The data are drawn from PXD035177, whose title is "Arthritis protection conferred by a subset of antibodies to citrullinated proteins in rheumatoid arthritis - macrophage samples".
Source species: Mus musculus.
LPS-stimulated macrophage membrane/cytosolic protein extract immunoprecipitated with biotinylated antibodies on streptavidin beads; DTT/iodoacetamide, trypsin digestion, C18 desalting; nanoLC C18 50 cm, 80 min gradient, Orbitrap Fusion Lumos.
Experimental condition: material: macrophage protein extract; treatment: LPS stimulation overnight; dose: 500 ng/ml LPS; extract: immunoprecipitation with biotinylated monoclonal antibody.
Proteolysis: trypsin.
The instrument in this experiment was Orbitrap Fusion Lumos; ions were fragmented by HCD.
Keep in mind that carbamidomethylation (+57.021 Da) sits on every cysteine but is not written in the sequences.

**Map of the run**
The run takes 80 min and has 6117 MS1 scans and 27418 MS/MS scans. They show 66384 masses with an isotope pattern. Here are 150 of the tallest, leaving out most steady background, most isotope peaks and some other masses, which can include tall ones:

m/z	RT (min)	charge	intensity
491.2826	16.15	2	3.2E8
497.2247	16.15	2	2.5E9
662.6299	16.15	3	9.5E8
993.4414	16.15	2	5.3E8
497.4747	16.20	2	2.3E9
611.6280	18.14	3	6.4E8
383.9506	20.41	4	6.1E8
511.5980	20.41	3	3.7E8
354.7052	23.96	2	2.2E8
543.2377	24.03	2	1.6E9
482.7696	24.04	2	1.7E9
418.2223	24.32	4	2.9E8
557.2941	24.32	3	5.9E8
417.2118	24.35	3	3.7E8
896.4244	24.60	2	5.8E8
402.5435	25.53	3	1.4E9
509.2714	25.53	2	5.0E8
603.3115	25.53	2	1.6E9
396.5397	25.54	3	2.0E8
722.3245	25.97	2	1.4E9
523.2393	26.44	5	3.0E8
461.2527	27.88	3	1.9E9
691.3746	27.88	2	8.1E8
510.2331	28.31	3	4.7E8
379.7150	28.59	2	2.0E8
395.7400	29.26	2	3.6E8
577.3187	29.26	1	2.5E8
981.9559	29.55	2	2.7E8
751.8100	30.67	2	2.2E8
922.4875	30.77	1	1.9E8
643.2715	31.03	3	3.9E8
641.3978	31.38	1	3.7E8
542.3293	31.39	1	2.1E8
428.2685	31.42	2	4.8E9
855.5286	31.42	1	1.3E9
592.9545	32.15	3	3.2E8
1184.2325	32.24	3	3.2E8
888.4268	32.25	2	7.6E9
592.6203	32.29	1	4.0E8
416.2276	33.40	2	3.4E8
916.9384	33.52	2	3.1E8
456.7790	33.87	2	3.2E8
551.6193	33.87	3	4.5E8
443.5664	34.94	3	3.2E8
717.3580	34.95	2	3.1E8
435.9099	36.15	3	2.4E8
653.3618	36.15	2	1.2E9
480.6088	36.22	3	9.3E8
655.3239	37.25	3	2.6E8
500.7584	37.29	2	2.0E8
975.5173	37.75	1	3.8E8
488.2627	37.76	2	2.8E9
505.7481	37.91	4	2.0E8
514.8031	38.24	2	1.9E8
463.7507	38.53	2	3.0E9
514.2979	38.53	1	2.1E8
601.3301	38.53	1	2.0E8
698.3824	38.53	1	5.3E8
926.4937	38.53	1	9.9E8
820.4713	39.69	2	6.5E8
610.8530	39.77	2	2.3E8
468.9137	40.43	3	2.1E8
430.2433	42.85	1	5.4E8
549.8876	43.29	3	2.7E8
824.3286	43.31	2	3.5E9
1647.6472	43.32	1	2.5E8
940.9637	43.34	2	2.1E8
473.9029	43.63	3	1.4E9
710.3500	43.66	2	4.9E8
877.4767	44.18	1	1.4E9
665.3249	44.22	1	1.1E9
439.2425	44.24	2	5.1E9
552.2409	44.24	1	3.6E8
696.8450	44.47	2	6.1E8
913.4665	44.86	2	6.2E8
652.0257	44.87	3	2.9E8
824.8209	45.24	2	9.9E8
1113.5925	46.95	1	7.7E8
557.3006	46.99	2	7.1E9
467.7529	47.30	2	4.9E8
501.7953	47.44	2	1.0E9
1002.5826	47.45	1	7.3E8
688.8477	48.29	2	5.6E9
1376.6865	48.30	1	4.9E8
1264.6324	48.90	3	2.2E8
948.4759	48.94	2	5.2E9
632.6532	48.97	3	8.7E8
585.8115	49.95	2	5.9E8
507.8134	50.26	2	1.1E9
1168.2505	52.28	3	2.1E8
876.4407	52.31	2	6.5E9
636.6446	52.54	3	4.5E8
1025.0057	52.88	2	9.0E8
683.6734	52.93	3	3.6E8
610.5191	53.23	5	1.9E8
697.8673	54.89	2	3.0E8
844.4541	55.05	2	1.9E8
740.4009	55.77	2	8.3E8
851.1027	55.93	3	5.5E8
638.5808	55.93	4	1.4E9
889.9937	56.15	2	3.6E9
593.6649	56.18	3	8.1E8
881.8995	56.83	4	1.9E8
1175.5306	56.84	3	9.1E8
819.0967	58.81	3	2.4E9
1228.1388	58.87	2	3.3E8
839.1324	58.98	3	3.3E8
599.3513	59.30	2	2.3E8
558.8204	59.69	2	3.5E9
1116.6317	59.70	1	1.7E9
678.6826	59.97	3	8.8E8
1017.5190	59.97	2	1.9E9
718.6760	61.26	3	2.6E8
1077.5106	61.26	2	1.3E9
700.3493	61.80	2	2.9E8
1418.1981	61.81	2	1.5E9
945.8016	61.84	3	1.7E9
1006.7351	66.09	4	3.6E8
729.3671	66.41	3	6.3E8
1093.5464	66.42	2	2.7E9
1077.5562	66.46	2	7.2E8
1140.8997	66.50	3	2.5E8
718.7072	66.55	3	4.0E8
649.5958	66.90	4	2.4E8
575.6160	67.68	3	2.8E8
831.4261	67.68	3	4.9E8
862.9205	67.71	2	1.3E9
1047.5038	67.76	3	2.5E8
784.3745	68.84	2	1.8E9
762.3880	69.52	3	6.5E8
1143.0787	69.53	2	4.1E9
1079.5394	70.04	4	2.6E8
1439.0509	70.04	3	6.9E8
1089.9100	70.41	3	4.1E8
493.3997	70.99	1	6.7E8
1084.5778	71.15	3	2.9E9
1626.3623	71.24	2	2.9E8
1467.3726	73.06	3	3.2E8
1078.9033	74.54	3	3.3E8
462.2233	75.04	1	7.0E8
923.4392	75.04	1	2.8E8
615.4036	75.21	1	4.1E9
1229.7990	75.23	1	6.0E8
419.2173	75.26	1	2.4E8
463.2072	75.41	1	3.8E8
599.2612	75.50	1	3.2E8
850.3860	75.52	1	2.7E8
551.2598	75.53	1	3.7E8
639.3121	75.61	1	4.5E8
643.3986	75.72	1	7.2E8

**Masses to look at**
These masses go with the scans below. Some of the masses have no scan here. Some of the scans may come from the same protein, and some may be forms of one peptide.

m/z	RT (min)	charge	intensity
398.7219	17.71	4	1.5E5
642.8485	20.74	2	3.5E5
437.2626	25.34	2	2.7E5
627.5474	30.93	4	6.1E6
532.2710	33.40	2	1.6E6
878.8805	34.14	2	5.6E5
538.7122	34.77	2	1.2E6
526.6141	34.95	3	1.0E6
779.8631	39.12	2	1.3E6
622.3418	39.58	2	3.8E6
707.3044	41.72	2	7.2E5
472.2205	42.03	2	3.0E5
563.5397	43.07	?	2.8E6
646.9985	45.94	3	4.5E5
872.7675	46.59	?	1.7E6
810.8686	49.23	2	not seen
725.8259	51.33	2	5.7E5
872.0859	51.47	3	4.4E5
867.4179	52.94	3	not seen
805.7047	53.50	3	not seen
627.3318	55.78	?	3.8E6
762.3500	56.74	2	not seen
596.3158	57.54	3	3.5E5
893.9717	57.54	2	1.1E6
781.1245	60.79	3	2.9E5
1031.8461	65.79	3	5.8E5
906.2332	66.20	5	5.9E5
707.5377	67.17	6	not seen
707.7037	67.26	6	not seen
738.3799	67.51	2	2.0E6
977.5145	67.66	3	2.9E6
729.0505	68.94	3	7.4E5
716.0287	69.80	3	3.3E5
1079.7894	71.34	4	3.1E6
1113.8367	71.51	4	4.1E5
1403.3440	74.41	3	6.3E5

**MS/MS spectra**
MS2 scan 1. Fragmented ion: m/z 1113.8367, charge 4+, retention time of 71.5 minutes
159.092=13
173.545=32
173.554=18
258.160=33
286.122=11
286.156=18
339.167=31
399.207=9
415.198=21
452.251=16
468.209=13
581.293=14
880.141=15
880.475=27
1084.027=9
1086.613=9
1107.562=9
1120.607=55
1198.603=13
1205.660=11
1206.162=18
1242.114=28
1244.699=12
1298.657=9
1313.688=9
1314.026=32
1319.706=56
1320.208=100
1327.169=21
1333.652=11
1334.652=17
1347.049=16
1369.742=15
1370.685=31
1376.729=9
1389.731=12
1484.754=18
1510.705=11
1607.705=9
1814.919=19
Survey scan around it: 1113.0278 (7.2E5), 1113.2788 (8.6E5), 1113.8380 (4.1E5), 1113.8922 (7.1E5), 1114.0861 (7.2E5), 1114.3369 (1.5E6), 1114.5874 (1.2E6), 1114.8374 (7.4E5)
Identified fragments: 1244.699 (y11), 1120.607 (y20++), 1205.660 (y22++), 1319.706 (y24++), 880.141 (y24+++), 1313.688 (y36+++), 1389.731 (y38+++), 286.156 (b2), 415.198 (b3), 1814.919 (b16), 258.160 (a2), 286.122 (int. PMG), 399.207 (int. LPMG), 159.092 (imm(W)), 880.475 (y24+++ M+1), 1206.162 (y22++ M+1), 1314.026 (y36+++ M+1), 1320.208 (y24++ M+1)
Best candidate: WVEVGNSGVFRPEMLLPMGLPENVSVIAWGLSLERPTMIK
Estimated probability: 60%
Runners-up: anything else (confidence 40%)

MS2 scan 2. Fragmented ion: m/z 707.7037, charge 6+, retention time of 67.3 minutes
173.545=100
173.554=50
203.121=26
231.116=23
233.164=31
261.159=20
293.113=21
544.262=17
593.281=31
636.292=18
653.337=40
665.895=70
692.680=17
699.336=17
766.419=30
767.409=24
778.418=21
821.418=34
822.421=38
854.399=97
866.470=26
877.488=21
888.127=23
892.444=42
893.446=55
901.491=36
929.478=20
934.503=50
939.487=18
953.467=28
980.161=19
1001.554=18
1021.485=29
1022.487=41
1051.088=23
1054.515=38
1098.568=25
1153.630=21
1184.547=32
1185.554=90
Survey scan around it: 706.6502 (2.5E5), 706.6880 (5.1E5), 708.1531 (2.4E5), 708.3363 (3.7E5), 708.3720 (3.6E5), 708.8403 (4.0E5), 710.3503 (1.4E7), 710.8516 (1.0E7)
Identified fragments: 665.895 (y11++), 980.161 (y24+++), 653.337 (b7), 766.419 (b8), 929.478 (b9), 901.491 (a9)
Best candidate: ARDGPGVLYIFLDYFQINHLCCSGLPELQHQKPLLK via the M+1 peak
Estimated probability: 60%
Runners-up: anything else (confidence 40%)

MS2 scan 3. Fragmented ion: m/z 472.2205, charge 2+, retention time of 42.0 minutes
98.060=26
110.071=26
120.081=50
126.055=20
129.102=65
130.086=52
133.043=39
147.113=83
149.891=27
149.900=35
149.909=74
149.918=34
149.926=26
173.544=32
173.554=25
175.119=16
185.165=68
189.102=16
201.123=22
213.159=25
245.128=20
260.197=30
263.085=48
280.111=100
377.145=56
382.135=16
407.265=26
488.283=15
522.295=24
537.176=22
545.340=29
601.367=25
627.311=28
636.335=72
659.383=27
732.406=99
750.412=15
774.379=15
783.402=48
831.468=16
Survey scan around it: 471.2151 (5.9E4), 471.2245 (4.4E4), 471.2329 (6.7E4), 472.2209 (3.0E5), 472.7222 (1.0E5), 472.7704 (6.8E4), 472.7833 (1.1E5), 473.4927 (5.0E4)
Identified fragments: 147.113 (y1), 260.197 (y2), 407.265 (y3), 522.295 (y4), 636.335 (y5), 783.402 (y6), 537.176 (b4), 129.102 (y1-H2O), 130.086 (y1-NH3), 133.043 (a1), 280.111 (a2), 377.145 (int. FND), 120.081 (imm(F))
Best candidate: CFNDFIK
Estimated probability: 99%

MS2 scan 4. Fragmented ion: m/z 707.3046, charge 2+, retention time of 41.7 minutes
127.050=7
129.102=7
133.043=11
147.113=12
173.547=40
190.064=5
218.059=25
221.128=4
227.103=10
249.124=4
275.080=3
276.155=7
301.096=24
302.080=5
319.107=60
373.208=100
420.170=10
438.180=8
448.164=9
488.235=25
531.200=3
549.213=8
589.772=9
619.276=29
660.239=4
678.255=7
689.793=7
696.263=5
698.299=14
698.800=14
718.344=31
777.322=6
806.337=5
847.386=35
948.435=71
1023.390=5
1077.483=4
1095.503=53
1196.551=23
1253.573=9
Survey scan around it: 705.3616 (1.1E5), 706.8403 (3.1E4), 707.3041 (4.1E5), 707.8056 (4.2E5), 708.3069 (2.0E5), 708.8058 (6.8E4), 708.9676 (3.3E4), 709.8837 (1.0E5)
Identified fragments: 147.113 (y1), 276.155 (y2), 373.208 (y3), 488.235 (y4), 619.276 (y5), 718.344 (y6), 847.386 (y7), 948.435 (y8), 1095.503 (y9), 1196.551 (y10), 1253.573 (y11), 218.059 (b2), 319.107 (b3), 696.263 (b6), 129.102 (y1-H2O), 1077.483 (y9-H2O), 589.772 (y10-H2O++), 301.096 (b3-H2O), 448.164 (b4-H2O), 549.213 (b5-H2O), 678.255 (b6-H2O), 777.322 (b7-H2O), 1023.390 (b9-H2O), 133.043 (a1), 190.064 (a2), 698.299 (p-H2O++), 221.128 (int. TF-CO), 227.103 (int. PE), 249.124 (int. TF), 698.800 (p-H2O++ M+1)
Best candidate: CGTFTEVMDPEK
Estimated probability: 99%

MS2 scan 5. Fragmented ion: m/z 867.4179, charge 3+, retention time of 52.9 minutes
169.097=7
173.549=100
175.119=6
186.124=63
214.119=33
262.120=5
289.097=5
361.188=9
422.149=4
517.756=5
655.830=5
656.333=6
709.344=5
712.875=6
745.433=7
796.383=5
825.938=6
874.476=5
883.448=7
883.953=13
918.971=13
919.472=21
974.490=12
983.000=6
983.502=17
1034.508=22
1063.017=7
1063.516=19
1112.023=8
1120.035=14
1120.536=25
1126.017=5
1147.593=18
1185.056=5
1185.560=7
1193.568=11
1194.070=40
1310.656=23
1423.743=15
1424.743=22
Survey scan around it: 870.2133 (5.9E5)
Identified fragments: 175.119 (y1), 745.433 (y6), 874.476 (y7), 1034.508 (y8), 517.756 (y8++), 1147.593 (y9), 1310.656 (y10), 655.830 (y10++), 1423.743 (y11), 825.938 (y13++), 883.448 (y14++), 918.971 (y15++), 983.000 (y16++), 1063.017 (y17++), 1120.035 (y18++), 1193.568 (y19++), 214.119 (b2), 361.188 (b3), 974.490 (y16-NH3++), 1185.056 (y19-NH3++), 186.124 (a2), 262.120 (int. FN), 289.097 (int. CQ), 422.149 (int. FNC), 656.333 (y10++ M+1), 883.953 (y14++ M+1), 919.472 (y15++ M+1), 983.502 (y16++ M+1), 1063.516 (y17++ M+1), 1120.536 (y18++ M+1), 1185.560 (y19-NH3++ M+1), 1194.070 (y19++ M+1), 1424.743 (y11 M+1)
Best candidate: NVFNCQADNILYICENQSLKR via the M+1 peak
Estimated probability: 99%

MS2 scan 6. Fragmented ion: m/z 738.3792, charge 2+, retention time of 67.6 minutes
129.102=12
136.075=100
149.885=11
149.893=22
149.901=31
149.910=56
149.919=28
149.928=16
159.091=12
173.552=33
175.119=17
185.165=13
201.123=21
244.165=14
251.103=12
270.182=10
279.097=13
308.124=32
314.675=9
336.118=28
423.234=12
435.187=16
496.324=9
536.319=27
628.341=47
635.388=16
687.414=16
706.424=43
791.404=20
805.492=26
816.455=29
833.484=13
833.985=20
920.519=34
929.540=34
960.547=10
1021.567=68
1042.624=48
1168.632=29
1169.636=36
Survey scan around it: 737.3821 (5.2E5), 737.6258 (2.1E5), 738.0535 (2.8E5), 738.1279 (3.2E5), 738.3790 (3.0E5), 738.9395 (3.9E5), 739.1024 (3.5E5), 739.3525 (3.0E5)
Identified fragments: 175.119 (y1), 423.234 (y3), 536.319 (y4), 635.388 (y5), 706.424 (y6), 805.492 (y7), 920.519 (y8), 1021.567 (y9), 1168.632 (y10), 308.124 (b3), 270.182 (int. VAV), 136.075 (imm(Y)), 1169.636 (y10 M+1)
Best candidate: SGYFTDVAVLFTR
Estimated probability: 99%

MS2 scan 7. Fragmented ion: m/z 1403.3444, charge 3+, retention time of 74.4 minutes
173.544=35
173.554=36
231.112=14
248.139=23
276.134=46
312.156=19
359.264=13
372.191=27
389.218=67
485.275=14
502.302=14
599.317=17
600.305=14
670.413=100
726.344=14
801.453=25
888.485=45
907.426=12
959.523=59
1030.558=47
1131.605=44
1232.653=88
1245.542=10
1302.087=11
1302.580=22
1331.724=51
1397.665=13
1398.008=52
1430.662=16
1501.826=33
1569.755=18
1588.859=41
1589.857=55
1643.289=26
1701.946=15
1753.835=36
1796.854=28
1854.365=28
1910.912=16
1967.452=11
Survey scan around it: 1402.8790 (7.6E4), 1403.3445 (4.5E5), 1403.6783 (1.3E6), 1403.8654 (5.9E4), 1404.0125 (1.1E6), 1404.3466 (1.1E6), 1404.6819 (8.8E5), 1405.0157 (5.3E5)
Identified fragments: 359.264 (y3), 670.413 (y6), 801.453 (y7), 888.485 (y8), 959.523 (y9), 1030.558 (y10), 1131.605 (y11), 1232.653 (y12), 1331.724 (y13), 1501.826 (y15), 1588.859 (y16), 1701.946 (y17), 276.134 (b2), 389.218 (b3), 502.302 (b4), 372.191 (b3-NH3), 485.275 (b4-NH3), 599.317 (b5-H2O), 600.305 (b5-NH3), 907.426 (b8-NH3), 248.139 (a2), 1397.665 (p-NH3+++), 312.156 (int. PVD), 1398.008 (p-NH3+++ M+1), 1589.857 (y16 M+1)
Best candidate: QFLLDSGYFSDNILCHFCASMISGLVTTAASMPVDIVK
Estimated probability: 90%

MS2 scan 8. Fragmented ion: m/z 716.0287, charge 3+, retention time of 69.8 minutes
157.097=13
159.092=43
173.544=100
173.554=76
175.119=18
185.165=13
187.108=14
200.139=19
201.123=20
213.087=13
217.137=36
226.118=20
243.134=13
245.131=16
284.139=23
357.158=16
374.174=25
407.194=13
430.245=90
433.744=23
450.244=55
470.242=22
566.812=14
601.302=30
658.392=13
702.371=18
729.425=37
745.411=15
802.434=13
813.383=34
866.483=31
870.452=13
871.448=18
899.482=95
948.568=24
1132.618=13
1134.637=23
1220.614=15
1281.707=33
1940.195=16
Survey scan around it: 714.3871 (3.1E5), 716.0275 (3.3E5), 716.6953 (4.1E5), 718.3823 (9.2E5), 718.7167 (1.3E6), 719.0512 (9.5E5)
Identified fragments: 430.245 (y3), 802.434 (y6), 899.482 (y7), 450.244 (y7++), 1220.614 (y10), 245.131 (b2), 374.174 (b3), 601.302 (b5), 813.383 (b7), 217.137 (a2), 357.158 (int. PQM), 470.242 (int. PQMI), 159.092 (imm(W))
Best candidate: MIEINPDLSSFPQMIPWK
Estimated probability: 90%

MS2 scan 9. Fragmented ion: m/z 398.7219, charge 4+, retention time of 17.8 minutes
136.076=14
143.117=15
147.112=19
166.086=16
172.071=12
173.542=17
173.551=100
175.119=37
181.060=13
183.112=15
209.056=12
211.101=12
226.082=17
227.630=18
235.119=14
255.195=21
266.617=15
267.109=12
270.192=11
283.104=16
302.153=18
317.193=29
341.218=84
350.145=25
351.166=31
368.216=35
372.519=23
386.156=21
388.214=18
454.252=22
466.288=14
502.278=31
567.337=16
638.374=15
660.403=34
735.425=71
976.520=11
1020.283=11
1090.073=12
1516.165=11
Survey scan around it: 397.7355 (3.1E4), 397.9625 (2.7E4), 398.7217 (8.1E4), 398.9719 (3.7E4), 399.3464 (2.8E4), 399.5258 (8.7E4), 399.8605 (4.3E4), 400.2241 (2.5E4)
Identified fragments: 175.119 (y1), 317.193 (y3), 454.252 (y4), 227.630 (y4++), 567.337 (y5), 638.374 (y6), 735.425 (y7), 368.216 (y7++), 226.082 (b2-NH3), 283.104 (b3-NH3)
Best candidate: QNGIQTSKPALHAAR
Estimated probability: 90%

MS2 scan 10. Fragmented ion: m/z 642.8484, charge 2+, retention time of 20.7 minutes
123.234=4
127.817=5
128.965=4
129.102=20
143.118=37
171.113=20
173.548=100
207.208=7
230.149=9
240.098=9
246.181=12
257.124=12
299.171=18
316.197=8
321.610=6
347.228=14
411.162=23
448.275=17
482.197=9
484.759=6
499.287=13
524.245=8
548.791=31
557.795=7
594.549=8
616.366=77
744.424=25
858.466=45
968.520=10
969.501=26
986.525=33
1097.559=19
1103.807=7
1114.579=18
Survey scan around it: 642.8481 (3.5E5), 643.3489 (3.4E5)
Identified fragments: 246.181 (y2), 347.228 (y3), 448.275 (y4), 616.366 (y6), 744.424 (y8), 858.466 (y9), 986.525 (y10), 1114.579 (y11), 557.795 (y11++), 171.113 (b2), 299.171 (b3), 968.520 (y10-H2O), 969.501 (y10-NH3), 484.759 (y10-H2O++), 1097.559 (y11-NH3), 548.791 (y11-H2O++), 524.245 (b5-NH3), 143.118 (a2), 230.149 (int. TK), 257.124 (int. QQ), 499.287 (int. PATTK)
Best candidate: AVQQNGAPATTKV
Estimated probability: 99%

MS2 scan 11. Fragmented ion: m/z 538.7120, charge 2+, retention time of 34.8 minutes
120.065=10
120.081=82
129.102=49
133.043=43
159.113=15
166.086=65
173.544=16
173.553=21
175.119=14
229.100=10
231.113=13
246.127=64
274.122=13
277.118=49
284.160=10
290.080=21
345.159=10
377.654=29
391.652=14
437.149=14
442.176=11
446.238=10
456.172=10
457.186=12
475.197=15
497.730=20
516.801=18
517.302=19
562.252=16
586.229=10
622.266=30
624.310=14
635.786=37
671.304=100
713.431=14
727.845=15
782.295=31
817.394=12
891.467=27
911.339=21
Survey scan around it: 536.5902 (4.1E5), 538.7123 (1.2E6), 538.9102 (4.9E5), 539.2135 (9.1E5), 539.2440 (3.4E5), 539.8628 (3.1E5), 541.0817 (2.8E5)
Identified fragments: 166.086 (y1), 475.197 (b4), 622.266 (b5), 782.295 (b6), 391.652 (b6++), 911.339 (b7), 456.172 (b7++), 277.118 (y2-H2O), 437.149 (y3-H2O), 457.186 (b4-H2O), 133.043 (a1), 120.081 (imm(F))
Best candidate: CGKEFCEF
Estimated probability: 98%

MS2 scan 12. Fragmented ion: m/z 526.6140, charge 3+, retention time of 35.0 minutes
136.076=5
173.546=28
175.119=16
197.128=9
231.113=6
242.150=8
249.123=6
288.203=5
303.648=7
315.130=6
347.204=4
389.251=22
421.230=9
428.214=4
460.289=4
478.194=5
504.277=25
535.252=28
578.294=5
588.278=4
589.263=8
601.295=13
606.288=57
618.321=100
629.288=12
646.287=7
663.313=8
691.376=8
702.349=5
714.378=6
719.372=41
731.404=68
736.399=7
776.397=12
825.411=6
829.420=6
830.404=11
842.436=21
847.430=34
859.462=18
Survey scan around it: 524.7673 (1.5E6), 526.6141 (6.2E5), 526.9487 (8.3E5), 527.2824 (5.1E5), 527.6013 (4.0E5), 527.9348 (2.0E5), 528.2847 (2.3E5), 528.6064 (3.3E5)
Identified fragments: 175.119 (y1), 288.203 (y2), 389.251 (y3), 504.277 (y4), 618.321 (y5), 731.404 (y6), 859.462 (y7), 535.252 (b4), 606.288 (b5), 303.648 (b5++), 719.372 (b6), 847.430 (b7), 601.295 (y5-NH3), 714.378 (y6-NH3), 842.436 (y7-NH3), 421.230 (y7-H2O++), 588.278 (b5-H2O), 589.263 (b5-NH3), 829.420 (b7-H2O), 830.404 (b7-NH3), 578.294 (a5), 691.376 (a6), 242.150 (int. LQ), 315.130 (int. NEA), 428.214 (int. NEAL), 478.194 (int. YNEA), 136.076 (imm(Y))
Best candidate: KYNEALQINDTIR
Estimated probability: 99%

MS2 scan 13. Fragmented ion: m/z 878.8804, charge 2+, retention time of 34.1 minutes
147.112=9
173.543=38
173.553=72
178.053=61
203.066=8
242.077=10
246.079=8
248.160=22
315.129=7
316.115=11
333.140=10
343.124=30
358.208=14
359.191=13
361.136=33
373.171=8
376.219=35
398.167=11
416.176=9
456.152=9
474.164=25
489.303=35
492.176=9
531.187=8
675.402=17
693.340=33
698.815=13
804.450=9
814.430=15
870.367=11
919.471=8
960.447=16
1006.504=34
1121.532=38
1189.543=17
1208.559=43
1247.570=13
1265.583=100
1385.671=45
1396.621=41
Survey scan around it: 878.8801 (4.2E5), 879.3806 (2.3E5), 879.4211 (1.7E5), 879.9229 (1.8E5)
Identified fragments: 147.112 (y1), 248.160 (y2), 376.219 (y3), 489.303 (y4), 675.402 (y6), 804.450 (y7), 919.471 (y8), 1006.504 (y9), 1121.532 (y10), 1208.559 (y11), 1265.583 (y12), 1396.621 (y13), 698.815 (y13++), 203.066 (b2), 361.136 (b4), 492.176 (b5), 358.208 (y3-H2O), 359.191 (y3-NH3), 1247.570 (y12-H2O), 242.077 (b3-H2O), 343.124 (b4-H2O), 474.164 (b5-H2O), 531.187 (b6-H2O), 333.140 (a4), 870.367 (p-NH3++)
Best candidate: DSGTMGSDSDESVIQTK
Estimated probability: 99%

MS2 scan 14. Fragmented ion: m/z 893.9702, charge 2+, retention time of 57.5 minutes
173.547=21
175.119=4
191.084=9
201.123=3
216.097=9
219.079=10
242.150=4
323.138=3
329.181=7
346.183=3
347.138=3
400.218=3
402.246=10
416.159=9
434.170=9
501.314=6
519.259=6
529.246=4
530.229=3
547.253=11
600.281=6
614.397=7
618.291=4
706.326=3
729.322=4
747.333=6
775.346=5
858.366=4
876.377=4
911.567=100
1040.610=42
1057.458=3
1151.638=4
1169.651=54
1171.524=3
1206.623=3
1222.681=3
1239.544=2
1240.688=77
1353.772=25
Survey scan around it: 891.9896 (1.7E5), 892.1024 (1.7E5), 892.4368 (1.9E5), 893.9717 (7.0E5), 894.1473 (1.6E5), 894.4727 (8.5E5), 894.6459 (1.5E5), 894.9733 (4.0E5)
Identified fragments: 175.119 (y1), 402.246 (y3), 501.314 (y4), 614.397 (y5), 911.567 (y8), 1040.610 (y9), 1169.651 (y10), 1240.688 (y11), 1353.772 (y12), 219.079 (b2), 434.170 (b4), 547.253 (b5), 618.291 (b6), 747.333 (b7), 876.377 (b8), 1151.638 (y10-H2O), 1222.681 (y11-H2O), 416.159 (b4-H2O), 529.246 (b5-H2O), 530.229 (b5-NH3), 600.281 (b6-H2O), 729.322 (b7-H2O), 858.366 (b8-H2O), 191.084 (a2), 519.259 (a5), 201.123 (int. SL), 216.097 (int. SQ), 242.150 (int. QL), 329.181 (int. SQL), 347.138 (int. MSQ), 400.218 (int. SQLA)
Best candidate: SMSQLAEEPSLLVQVR
Estimated probability: 99%

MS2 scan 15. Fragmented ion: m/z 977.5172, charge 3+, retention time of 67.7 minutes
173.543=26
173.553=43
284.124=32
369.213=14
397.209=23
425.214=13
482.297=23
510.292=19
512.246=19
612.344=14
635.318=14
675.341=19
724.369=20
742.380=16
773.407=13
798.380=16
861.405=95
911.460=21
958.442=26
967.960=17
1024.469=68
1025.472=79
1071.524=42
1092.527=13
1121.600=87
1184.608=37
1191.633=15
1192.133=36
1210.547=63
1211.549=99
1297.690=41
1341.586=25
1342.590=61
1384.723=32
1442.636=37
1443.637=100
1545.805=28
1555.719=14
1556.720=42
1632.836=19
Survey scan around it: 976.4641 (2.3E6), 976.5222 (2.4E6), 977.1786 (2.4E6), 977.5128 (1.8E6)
Identified fragments: 635.318 (y5), 798.380 (y6), 911.460 (y7), 1121.600 (y9), 1545.805 (y13), 773.407 (y13++), 1632.836 (y14), 612.344 (b5), 958.442 (b8), 1071.524 (b9), 1184.608 (b10), 1297.690 (b11), 1384.723 (b12), 425.214 (int. PNNV)
Best candidate: RQDVICDALLISPNNVPILYTICNK via the M+1 peak
Estimated probability: 90%

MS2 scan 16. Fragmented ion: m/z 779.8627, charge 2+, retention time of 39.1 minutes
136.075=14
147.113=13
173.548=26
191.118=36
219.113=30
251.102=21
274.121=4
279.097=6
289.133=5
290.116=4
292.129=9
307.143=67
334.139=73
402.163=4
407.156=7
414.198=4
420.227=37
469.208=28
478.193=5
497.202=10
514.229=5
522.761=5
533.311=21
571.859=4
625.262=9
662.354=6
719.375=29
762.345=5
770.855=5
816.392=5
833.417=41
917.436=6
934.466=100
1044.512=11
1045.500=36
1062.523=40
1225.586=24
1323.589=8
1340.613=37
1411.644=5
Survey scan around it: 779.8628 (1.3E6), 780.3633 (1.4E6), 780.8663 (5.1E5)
Identified fragments: 147.113 (y1), 307.143 (y2), 420.227 (y3), 533.311 (y4), 662.354 (y5), 719.375 (y6), 833.417 (y7), 934.466 (y8), 1062.523 (y9), 1225.586 (y10), 1340.613 (y11), 1411.644 (y12), 219.113 (b2), 334.139 (b3), 497.202 (b4), 625.262 (b5), 289.133 (y2-H2O), 290.116 (y2-NH3), 816.392 (y7-NH3), 917.436 (y8-NH3), 1044.512 (y9-H2O), 1045.500 (y9-NH3), 522.761 (y9-H2O++), 1323.589 (y11-NH3), 191.118 (a2), 469.208 (a4), 770.855 (p-H2O++), 251.102 (int. DY-CO), 274.121 (int. IC), 279.097 (int. DY), 292.129 (int. YQ), 402.163 (int. TNGE), 407.156 (int. DYQ), 414.198 (int. NGEI), 478.193 (int. ADYQ), 136.075 (imm(Y))
Best candidate: FADYQTNGEIICK
Estimated probability: 99%

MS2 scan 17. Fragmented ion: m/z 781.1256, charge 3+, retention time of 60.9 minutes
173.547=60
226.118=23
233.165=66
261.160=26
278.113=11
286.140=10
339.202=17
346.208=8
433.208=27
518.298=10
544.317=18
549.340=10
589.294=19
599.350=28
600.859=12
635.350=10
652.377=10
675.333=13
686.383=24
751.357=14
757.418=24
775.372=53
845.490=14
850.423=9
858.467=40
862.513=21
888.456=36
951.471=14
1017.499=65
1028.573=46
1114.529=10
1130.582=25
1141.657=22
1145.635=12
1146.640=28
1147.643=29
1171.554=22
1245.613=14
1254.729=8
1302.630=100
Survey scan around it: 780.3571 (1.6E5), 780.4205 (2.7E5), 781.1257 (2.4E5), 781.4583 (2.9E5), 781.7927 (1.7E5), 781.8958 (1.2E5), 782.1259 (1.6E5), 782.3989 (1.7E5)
Identified fragments: 346.208 (y4), 599.350 (y7), 686.383 (y8), 757.418 (y9), 858.467 (y10), 1028.573 (y12), 1141.657 (y13), 1254.729 (y14), 845.490 (y18++), 652.377 (b6), 862.513 (b8), 544.317 (b10++), 600.859 (b11++), 226.118 (b4-NH3++), 635.350 (b6-NH3), 339.202 (int. LPQ), 549.340 (int. PLPQI)
Best candidate: QNKPAIPLPQILGLTASPGVGAAK
Estimated probability: 90%
Looks chimeric with: FLGDIEIWNQAEK, 2+, precursor 781.89. Ions: 261.160 (b2), 433.208 (b4), 589.294 (y5), 675.333 (b6), 775.372 (y6), 888.456 (y7), 1017.499 (y8), 1130.582 (y9), 1245.613 (y10), 1302.630 (y11)

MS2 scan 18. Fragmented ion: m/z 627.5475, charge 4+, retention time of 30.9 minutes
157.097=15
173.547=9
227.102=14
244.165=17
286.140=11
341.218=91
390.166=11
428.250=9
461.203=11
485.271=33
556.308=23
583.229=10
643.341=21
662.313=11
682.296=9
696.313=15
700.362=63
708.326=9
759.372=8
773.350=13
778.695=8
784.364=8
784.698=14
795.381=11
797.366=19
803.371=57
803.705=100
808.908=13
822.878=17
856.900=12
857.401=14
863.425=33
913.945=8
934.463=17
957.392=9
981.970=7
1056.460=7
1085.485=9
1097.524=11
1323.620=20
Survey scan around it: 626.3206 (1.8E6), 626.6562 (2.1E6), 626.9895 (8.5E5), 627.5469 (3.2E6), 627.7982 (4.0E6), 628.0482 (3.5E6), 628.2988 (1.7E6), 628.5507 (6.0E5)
Identified fragments: no assignments
Best candidate: no peptide assigned

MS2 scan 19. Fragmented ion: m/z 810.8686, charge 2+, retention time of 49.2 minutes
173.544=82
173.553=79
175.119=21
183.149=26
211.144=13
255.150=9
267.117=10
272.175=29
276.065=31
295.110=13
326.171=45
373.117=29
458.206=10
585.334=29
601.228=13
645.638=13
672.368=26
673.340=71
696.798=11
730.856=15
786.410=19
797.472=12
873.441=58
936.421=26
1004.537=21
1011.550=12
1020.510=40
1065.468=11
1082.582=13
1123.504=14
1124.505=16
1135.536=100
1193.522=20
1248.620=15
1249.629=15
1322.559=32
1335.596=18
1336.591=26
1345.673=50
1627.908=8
Identified fragments: 175.119 (y1), 585.334 (y5), 672.368 (y6), 786.410 (y7), 873.441 (y8), 1020.510 (y9), 1135.536 (y10), 1248.620 (y11), 1345.673 (y12), 673.340 (y12++), 730.856 (y13++), 276.065 (b2), 373.117 (b3), 601.228 (b5), 183.149 (int. PI-CO), 211.144 (int. PI), 326.171 (int. DPI), 1249.629 (y11 M+1)
Best candidate: CDPIDFSNSPEALR
Estimated probability: 99%

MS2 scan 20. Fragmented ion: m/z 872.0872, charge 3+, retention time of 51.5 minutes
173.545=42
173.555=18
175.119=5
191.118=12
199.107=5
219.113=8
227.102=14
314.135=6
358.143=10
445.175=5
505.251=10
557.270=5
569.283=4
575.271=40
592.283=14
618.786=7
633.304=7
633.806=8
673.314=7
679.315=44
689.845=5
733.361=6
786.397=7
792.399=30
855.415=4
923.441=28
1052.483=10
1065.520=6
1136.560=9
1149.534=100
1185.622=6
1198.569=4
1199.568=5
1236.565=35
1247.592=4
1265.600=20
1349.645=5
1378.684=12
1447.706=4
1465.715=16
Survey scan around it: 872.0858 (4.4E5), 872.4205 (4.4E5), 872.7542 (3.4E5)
Identified fragments: 175.119 (y1), 505.251 (y4), 592.283 (y5), 679.315 (y6), 792.399 (y7), 923.441 (y8), 1052.483 (y9), 1149.534 (y10), 575.271 (y10++), 1236.565 (y11), 618.786 (y11++), 1349.645 (y12), 1198.569 (y22++), 219.113 (b2), 1065.520 (b10), 1136.560 (b11), 1265.600 (b12), 633.304 (b12++), 1378.684 (b13), 689.845 (b13++), 1465.715 (b14), 733.361 (b14++), 1247.592 (b12-H2O), 1447.706 (b14-H2O), 191.118 (a2), 199.107 (int. PE-CO), 227.102 (int. PE), 314.135 (int. SPE), 358.143 (int. PEM), 445.175 (int. SPEM), 633.806 (b12++ M+1)
Best candidate: AFSTSVSKQEAELSPEMISSGSWR
Estimated probability: 99%

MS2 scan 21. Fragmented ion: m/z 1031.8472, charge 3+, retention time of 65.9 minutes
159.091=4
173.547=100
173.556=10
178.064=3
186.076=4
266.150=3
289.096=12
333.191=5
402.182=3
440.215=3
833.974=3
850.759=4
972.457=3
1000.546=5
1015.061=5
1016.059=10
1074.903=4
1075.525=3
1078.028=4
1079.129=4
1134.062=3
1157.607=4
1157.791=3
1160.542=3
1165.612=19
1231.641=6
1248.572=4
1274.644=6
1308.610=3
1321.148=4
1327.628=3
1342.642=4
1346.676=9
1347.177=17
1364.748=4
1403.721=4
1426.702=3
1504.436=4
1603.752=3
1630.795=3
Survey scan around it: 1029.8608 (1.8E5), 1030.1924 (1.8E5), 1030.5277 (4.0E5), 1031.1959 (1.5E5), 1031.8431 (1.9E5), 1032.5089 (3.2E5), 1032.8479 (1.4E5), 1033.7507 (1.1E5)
Identified fragments: 333.191 (y3), 1016.059 (y17++), 1165.612 (y20++), 1274.644 (y22++), 1346.676 (y24++), 289.096 (b2), 402.182 (b3), 440.215 (int. DPVQ), 159.091 (imm(W)), 1347.177 (y24++ M+1)
Best candidate: CQIGSSMPSDPVQLQIHNDWLLLQASR
Estimated probability: 60%
Runners-up: anything else (confidence 40%)

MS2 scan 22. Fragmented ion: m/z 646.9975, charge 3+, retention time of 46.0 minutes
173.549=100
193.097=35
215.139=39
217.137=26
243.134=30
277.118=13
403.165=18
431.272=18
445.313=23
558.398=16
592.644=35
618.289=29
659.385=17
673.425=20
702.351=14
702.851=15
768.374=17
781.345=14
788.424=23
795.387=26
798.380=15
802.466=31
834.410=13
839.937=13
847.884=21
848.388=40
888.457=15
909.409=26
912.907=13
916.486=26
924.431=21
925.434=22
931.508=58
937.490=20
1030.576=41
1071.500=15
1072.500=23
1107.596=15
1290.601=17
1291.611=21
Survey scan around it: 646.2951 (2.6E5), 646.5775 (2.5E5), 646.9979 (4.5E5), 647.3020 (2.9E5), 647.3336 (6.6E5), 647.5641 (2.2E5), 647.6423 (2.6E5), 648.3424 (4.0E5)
Identified fragments: 445.313 (y4), 558.398 (y5), 673.425 (y6), 802.466 (y7), 931.508 (y8), 1030.576 (y9), 839.937 (y15++), 888.457 (y16++), 592.644 (y16+++), 618.289 (b6), 781.345 (b7), 909.409 (b8)
Best candidate: YPGVSNYQVEEDIGKLK
Estimated probability: 99%

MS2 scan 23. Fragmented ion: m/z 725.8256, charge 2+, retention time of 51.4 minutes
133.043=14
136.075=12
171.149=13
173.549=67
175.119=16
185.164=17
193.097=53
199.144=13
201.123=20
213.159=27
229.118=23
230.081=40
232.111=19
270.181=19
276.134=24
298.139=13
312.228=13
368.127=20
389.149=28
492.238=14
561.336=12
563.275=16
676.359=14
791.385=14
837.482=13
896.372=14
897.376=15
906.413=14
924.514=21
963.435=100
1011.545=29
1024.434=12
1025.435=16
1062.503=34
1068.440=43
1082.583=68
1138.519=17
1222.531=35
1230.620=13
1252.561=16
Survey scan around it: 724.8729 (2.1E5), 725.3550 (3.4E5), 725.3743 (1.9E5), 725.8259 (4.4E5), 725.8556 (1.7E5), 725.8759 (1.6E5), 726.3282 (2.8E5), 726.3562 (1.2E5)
Identified fragments: 175.119 (y1), 492.238 (y3), 563.275 (y4), 676.359 (y5), 791.385 (y6), 906.413 (y7), 963.435 (y8), 1062.503 (y9), 1222.531 (y10), 229.118 (b2), 389.149 (b3), 201.123 (a2), 133.043 (imm(C(cam)))
Best candidate: VECVGDDIAWMR
Estimated probability: 99%

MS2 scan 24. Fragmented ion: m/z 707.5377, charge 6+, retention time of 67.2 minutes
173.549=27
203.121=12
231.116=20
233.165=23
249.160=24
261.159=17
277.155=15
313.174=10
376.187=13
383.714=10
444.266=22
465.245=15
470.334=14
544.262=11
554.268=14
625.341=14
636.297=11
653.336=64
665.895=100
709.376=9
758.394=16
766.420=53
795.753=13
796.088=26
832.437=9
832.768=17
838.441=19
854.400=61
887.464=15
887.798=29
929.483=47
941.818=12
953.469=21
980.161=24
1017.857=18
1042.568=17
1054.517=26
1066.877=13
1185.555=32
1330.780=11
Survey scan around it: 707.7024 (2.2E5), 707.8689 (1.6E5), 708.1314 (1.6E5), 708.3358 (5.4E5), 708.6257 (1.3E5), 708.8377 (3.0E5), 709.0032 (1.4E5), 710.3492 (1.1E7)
Identified fragments: 470.334 (y4), 1330.780 (y11), 665.895 (y11++), 444.266 (y11+++), 795.753 (y20+++), 838.441 (y21+++), 887.464 (y22+++), 941.818 (y23+++), 980.161 (y24+++), 1017.857 (y25+++), 1066.877 (y26+++), 554.268 (b6), 653.336 (b7), 766.420 (b8), 383.714 (b8++), 929.483 (b9), 465.245 (b9++), 1042.568 (b10), 709.376 (b13++), 625.341 (a7), 233.165 (int. IF-CO), 249.160 (int. LY-CO), 261.159 (int. IF), 277.155 (int. LY), 376.187 (int. FLD), 796.088 (y20+++ M+1), 887.798 (y22+++ M+1)
Best candidate: ARDGPGVLYIFLDYFQINHLCCSGLPELQHQKPLLK
Estimated probability: 90%

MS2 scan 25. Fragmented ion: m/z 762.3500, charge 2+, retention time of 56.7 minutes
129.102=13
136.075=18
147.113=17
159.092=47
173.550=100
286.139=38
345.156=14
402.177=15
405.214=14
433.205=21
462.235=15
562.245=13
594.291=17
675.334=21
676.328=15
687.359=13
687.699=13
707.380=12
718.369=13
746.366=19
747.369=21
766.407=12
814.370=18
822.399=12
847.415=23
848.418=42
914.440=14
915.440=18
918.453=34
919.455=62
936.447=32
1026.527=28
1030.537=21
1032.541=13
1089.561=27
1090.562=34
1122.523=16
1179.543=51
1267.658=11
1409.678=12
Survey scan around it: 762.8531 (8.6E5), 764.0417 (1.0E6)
Identified fragments: 147.113 (y1), 594.291 (y5), 707.380 (y6), 822.399 (y7), 936.447 (y8), 1122.523 (y9), 1179.543 (y10), 345.156 (b3), 402.177 (b4), 129.102 (y1-H2O), 159.092 (imm(W))
Best candidate: TGWGWNDISCSLK
Estimated probability: 99%
Looks chimeric with: IGDFGLATALENDGK, 2+, precursor 760.88. Ions: 286.139 (b3), 433.205 (b4), 562.245 (y5), 675.334 (y6), 746.366 (y7), 847.415 (y8), 918.453 (y9)

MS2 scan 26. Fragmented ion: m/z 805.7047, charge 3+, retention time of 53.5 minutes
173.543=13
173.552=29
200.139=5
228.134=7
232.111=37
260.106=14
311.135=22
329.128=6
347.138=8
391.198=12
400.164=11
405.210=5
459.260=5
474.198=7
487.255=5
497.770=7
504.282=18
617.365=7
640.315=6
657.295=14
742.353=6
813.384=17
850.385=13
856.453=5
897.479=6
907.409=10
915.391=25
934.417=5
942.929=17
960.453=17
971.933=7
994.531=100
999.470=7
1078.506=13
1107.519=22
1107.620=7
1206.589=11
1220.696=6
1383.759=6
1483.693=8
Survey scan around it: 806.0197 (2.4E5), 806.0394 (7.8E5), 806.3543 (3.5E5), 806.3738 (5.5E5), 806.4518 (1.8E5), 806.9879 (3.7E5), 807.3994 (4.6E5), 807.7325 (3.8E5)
Identified fragments: 405.210 (y3), 657.295 (y5), 813.384 (y7), 960.453 (y8), 1107.519 (y9), 1206.589 (y10), 1483.693 (y13), 742.353 (y13++), 850.385 (y15++), 907.409 (y16++), 942.929 (y17++), 999.470 (y18++), 1078.506 (y20++), 260.106 (b2), 347.138 (b3), 934.417 (y17-NH3++), 329.128 (b3-H2O), 400.164 (b4-H2O), 915.391 (b9-NH3), 232.111 (a2)
Best candidate: CVSALANSEGGYVFFGVHDETR
Estimated probability: 99%

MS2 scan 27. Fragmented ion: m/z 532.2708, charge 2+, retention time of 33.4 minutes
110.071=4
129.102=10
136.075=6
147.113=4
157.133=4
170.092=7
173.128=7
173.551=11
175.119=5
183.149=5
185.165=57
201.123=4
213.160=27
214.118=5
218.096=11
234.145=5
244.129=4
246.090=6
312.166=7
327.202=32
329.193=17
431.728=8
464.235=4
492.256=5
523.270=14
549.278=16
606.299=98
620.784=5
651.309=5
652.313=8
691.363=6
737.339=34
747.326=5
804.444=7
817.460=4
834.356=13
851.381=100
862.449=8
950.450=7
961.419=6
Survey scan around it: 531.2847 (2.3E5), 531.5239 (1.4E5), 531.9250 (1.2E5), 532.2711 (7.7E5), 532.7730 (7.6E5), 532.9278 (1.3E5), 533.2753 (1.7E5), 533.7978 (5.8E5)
Identified fragments: 175.119 (y1), 329.193 (y3), 492.256 (y4), 549.278 (y5), 606.299 (y6), 737.339 (y7), 851.381 (y8), 950.450 (y9), 213.160 (b2), 327.202 (b3), 312.166 (y3-NH3), 834.356 (y8-NH3), 185.165 (a2), 523.270 (p-H2O++), 214.118 (int. VN), 218.096 (int. NM-CO), 246.090 (int. NM), 136.075 (imm(Y))
Best candidate: LVNMGGYPGR
Estimated probability: 99%

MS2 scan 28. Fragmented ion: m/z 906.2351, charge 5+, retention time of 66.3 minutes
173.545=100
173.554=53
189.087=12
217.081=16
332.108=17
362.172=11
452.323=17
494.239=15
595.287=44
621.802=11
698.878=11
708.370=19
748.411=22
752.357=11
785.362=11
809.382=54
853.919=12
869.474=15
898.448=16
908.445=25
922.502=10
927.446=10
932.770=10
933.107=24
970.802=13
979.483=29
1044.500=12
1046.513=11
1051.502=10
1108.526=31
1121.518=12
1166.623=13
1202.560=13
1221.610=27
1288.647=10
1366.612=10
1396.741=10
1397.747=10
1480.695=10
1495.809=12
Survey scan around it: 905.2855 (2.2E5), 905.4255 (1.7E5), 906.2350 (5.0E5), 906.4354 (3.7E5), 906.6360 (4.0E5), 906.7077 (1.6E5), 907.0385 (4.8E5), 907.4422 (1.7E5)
Identified fragments: 494.239 (y4), 595.287 (y5), 708.370 (y6), 922.502 (y8), 1166.623 (y10), 217.081 (b2), 332.108 (b3), 1366.612 (b12), 1121.518 (b20++), 189.087 (a2)
Best candidate: SEDVLDYGPFKDIPAYSQDTFKVHYENNSPFLTITSMTR via the M+1 peak
Estimated probability: 55%
Runners-up: anything else (confidence 45%)

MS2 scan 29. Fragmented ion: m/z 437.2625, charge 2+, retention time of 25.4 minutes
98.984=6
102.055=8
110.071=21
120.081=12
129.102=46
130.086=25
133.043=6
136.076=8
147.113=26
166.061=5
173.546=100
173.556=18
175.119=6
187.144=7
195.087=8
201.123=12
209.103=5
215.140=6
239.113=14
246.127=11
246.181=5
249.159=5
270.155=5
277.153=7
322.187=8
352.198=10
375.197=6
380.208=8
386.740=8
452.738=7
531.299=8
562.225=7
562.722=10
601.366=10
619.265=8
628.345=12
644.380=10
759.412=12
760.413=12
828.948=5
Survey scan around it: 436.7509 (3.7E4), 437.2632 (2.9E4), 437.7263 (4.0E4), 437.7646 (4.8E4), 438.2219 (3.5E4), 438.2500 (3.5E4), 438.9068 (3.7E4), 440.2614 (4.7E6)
Identified fragments: 147.113 (y1), 246.181 (y2), 386.740 (y6++), 239.113 (b2), 352.198 (b3), 628.345 (b5), 129.102 (y1-H2O), 130.086 (y1-NH3), 110.071 (imm(H)), 136.076 (imm(Y))
Best candidate: THLYIVK
Estimated probability: 98%

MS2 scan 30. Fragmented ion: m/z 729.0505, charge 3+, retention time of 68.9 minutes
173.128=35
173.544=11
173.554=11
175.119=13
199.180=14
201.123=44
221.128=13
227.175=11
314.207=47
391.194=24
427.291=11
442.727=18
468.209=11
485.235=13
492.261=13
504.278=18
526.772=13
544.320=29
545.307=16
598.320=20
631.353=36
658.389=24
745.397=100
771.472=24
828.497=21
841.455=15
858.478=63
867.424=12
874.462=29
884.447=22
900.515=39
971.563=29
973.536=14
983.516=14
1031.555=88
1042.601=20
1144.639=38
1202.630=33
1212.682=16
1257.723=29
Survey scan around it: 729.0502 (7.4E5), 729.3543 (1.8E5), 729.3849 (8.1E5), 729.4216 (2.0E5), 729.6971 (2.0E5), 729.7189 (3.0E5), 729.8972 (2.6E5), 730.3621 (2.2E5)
Identified fragments: 175.119 (y1), 544.320 (y6), 631.353 (y7), 745.397 (y8), 858.478 (y9), 971.563 (y10), 1042.601 (y11), 1202.630 (y12), 485.235 (b4), 598.320 (b5), 884.447 (b8), 983.516 (b9), 841.455 (y9-NH3), 468.209 (b4-NH3), 867.424 (b8-NH3), 173.128 (int. IS-CO), 199.180 (int. II-CO), 201.123 (int. IS), 227.175 (int. II), 314.207 (int. IIS)
Best candidate: QNEIISQAVCALLNSGGGVVR
Estimated probability: 99%

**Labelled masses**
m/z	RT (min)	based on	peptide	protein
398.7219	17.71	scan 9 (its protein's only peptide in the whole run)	QNGIQTSKPALHAAR	Stx5 (rests on one peptide)
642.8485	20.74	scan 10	AVQQNGAPATTKV	Elovl1
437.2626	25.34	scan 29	THLYIVK	Slfn5
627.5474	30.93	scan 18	unlabelled	-
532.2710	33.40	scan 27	LVNMGGYPGR	Slfn5
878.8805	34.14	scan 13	DSGTMGSDSDESVIQTK	Ifih1
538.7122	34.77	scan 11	CGKEFCEF	Prkacb
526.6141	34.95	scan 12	KYNEALQINDTIR	Ifih1
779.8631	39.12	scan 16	FADYQTNGEIICK	Ifih1
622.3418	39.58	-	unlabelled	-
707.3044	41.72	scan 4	CGTFTEVMDPEK	Slfn5
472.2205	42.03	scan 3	CFNDFIK	Slc7a8
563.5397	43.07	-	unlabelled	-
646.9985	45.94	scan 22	YPGVSNYQVEEDIGKLK	Nae1
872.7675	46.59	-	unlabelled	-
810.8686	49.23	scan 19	CDPIDFSNSPEALR	Elovl1
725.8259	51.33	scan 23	VECVGDDIAWMR	Pck2
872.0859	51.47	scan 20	AFSTSVSKQEAELSPEMISSGSWR	Farsa
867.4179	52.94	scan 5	NVFNCQADNILYICENQSLKR via the M+1 peak	Slfn5
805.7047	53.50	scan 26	CVSALANSEGGYVFFGVHDETR	Slfn5
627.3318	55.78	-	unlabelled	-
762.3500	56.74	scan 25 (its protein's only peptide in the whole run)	TGWGWNDISCSLK	Clec4a (rests on one peptide)
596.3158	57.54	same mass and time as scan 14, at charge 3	SMSQLAEEPSLLVQVR	Slfn5
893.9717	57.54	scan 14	SMSQLAEEPSLLVQVR	Slfn5
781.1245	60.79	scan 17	QNKPAIPLPQILGLTASPGVGAAK	Ifih1
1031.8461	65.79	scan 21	CQIGSSMPSDPVQLQIHNDWLLLQASR (uncertain)	Fcgr1, if the peptide is right
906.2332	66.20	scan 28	SEDVLDYGPFKDIPAYSQDTFKVHYENNSPFLTITSMTR via the M+1 peak (uncertain)	Rpn1, if the peptide is right
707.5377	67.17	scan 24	ARDGPGVLYIFLDYFQINHLCCSGLPELQHQKPLLK	Slfn5
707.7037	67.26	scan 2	ARDGPGVLYIFLDYFQINHLCCSGLPELQHQKPLLK via the M+1 peak (uncertain)	Slfn5, if the peptide is right
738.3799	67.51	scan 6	SGYFTDVAVLFTR	Slfn5
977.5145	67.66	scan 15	RQDVICDALLISPNNVPILYTICNK via the M+1 peak	Slfn5
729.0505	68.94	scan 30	QNEIISQAVCALLNSGGGVVR	Slfn5
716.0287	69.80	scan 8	MIEINPDLSSFPQMIPWK	Slfn5
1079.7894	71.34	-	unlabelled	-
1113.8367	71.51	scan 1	WVEVGNSGVFRPEMLLPMGLPENVSVIAWGLSLERPTMIK (uncertain)	Farsa, if the peptide is right
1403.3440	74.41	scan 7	QFLLDSGYFSDNILCHFCASMISGLVTTAASMPVDIVK	Slc25a11

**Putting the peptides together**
- Scans 4, 5, 6, 8, 14, 15, 24, 26, 27, 29 and 30: 11 peptides of Schlafen family member 5 (Slfn5, Q8CBA2). These scans cover residues 39-59, 122-133, 211-232, 328-345, 430-454, 474-483, 593-613, 666-701, 777-789, 808-823 and 875-881 of its 884 residues. Scan 2 may belong here too.
- Scans 10 and 19: 2 peptides of Very long chain fatty acid elongase 1 (Elovl1, Q9JLJ5). These scans cover residues 93-106 and 264-276 of its 279 residues.
- Scans 12, 13, 16 and 17: 4 peptides of Interferon-induced helicase C domain-containing protein 1 (Ifih1, Q8R5F7). These scans cover residues 283-299, 475-498, 607-619 and 951-963 of its 1025 residues.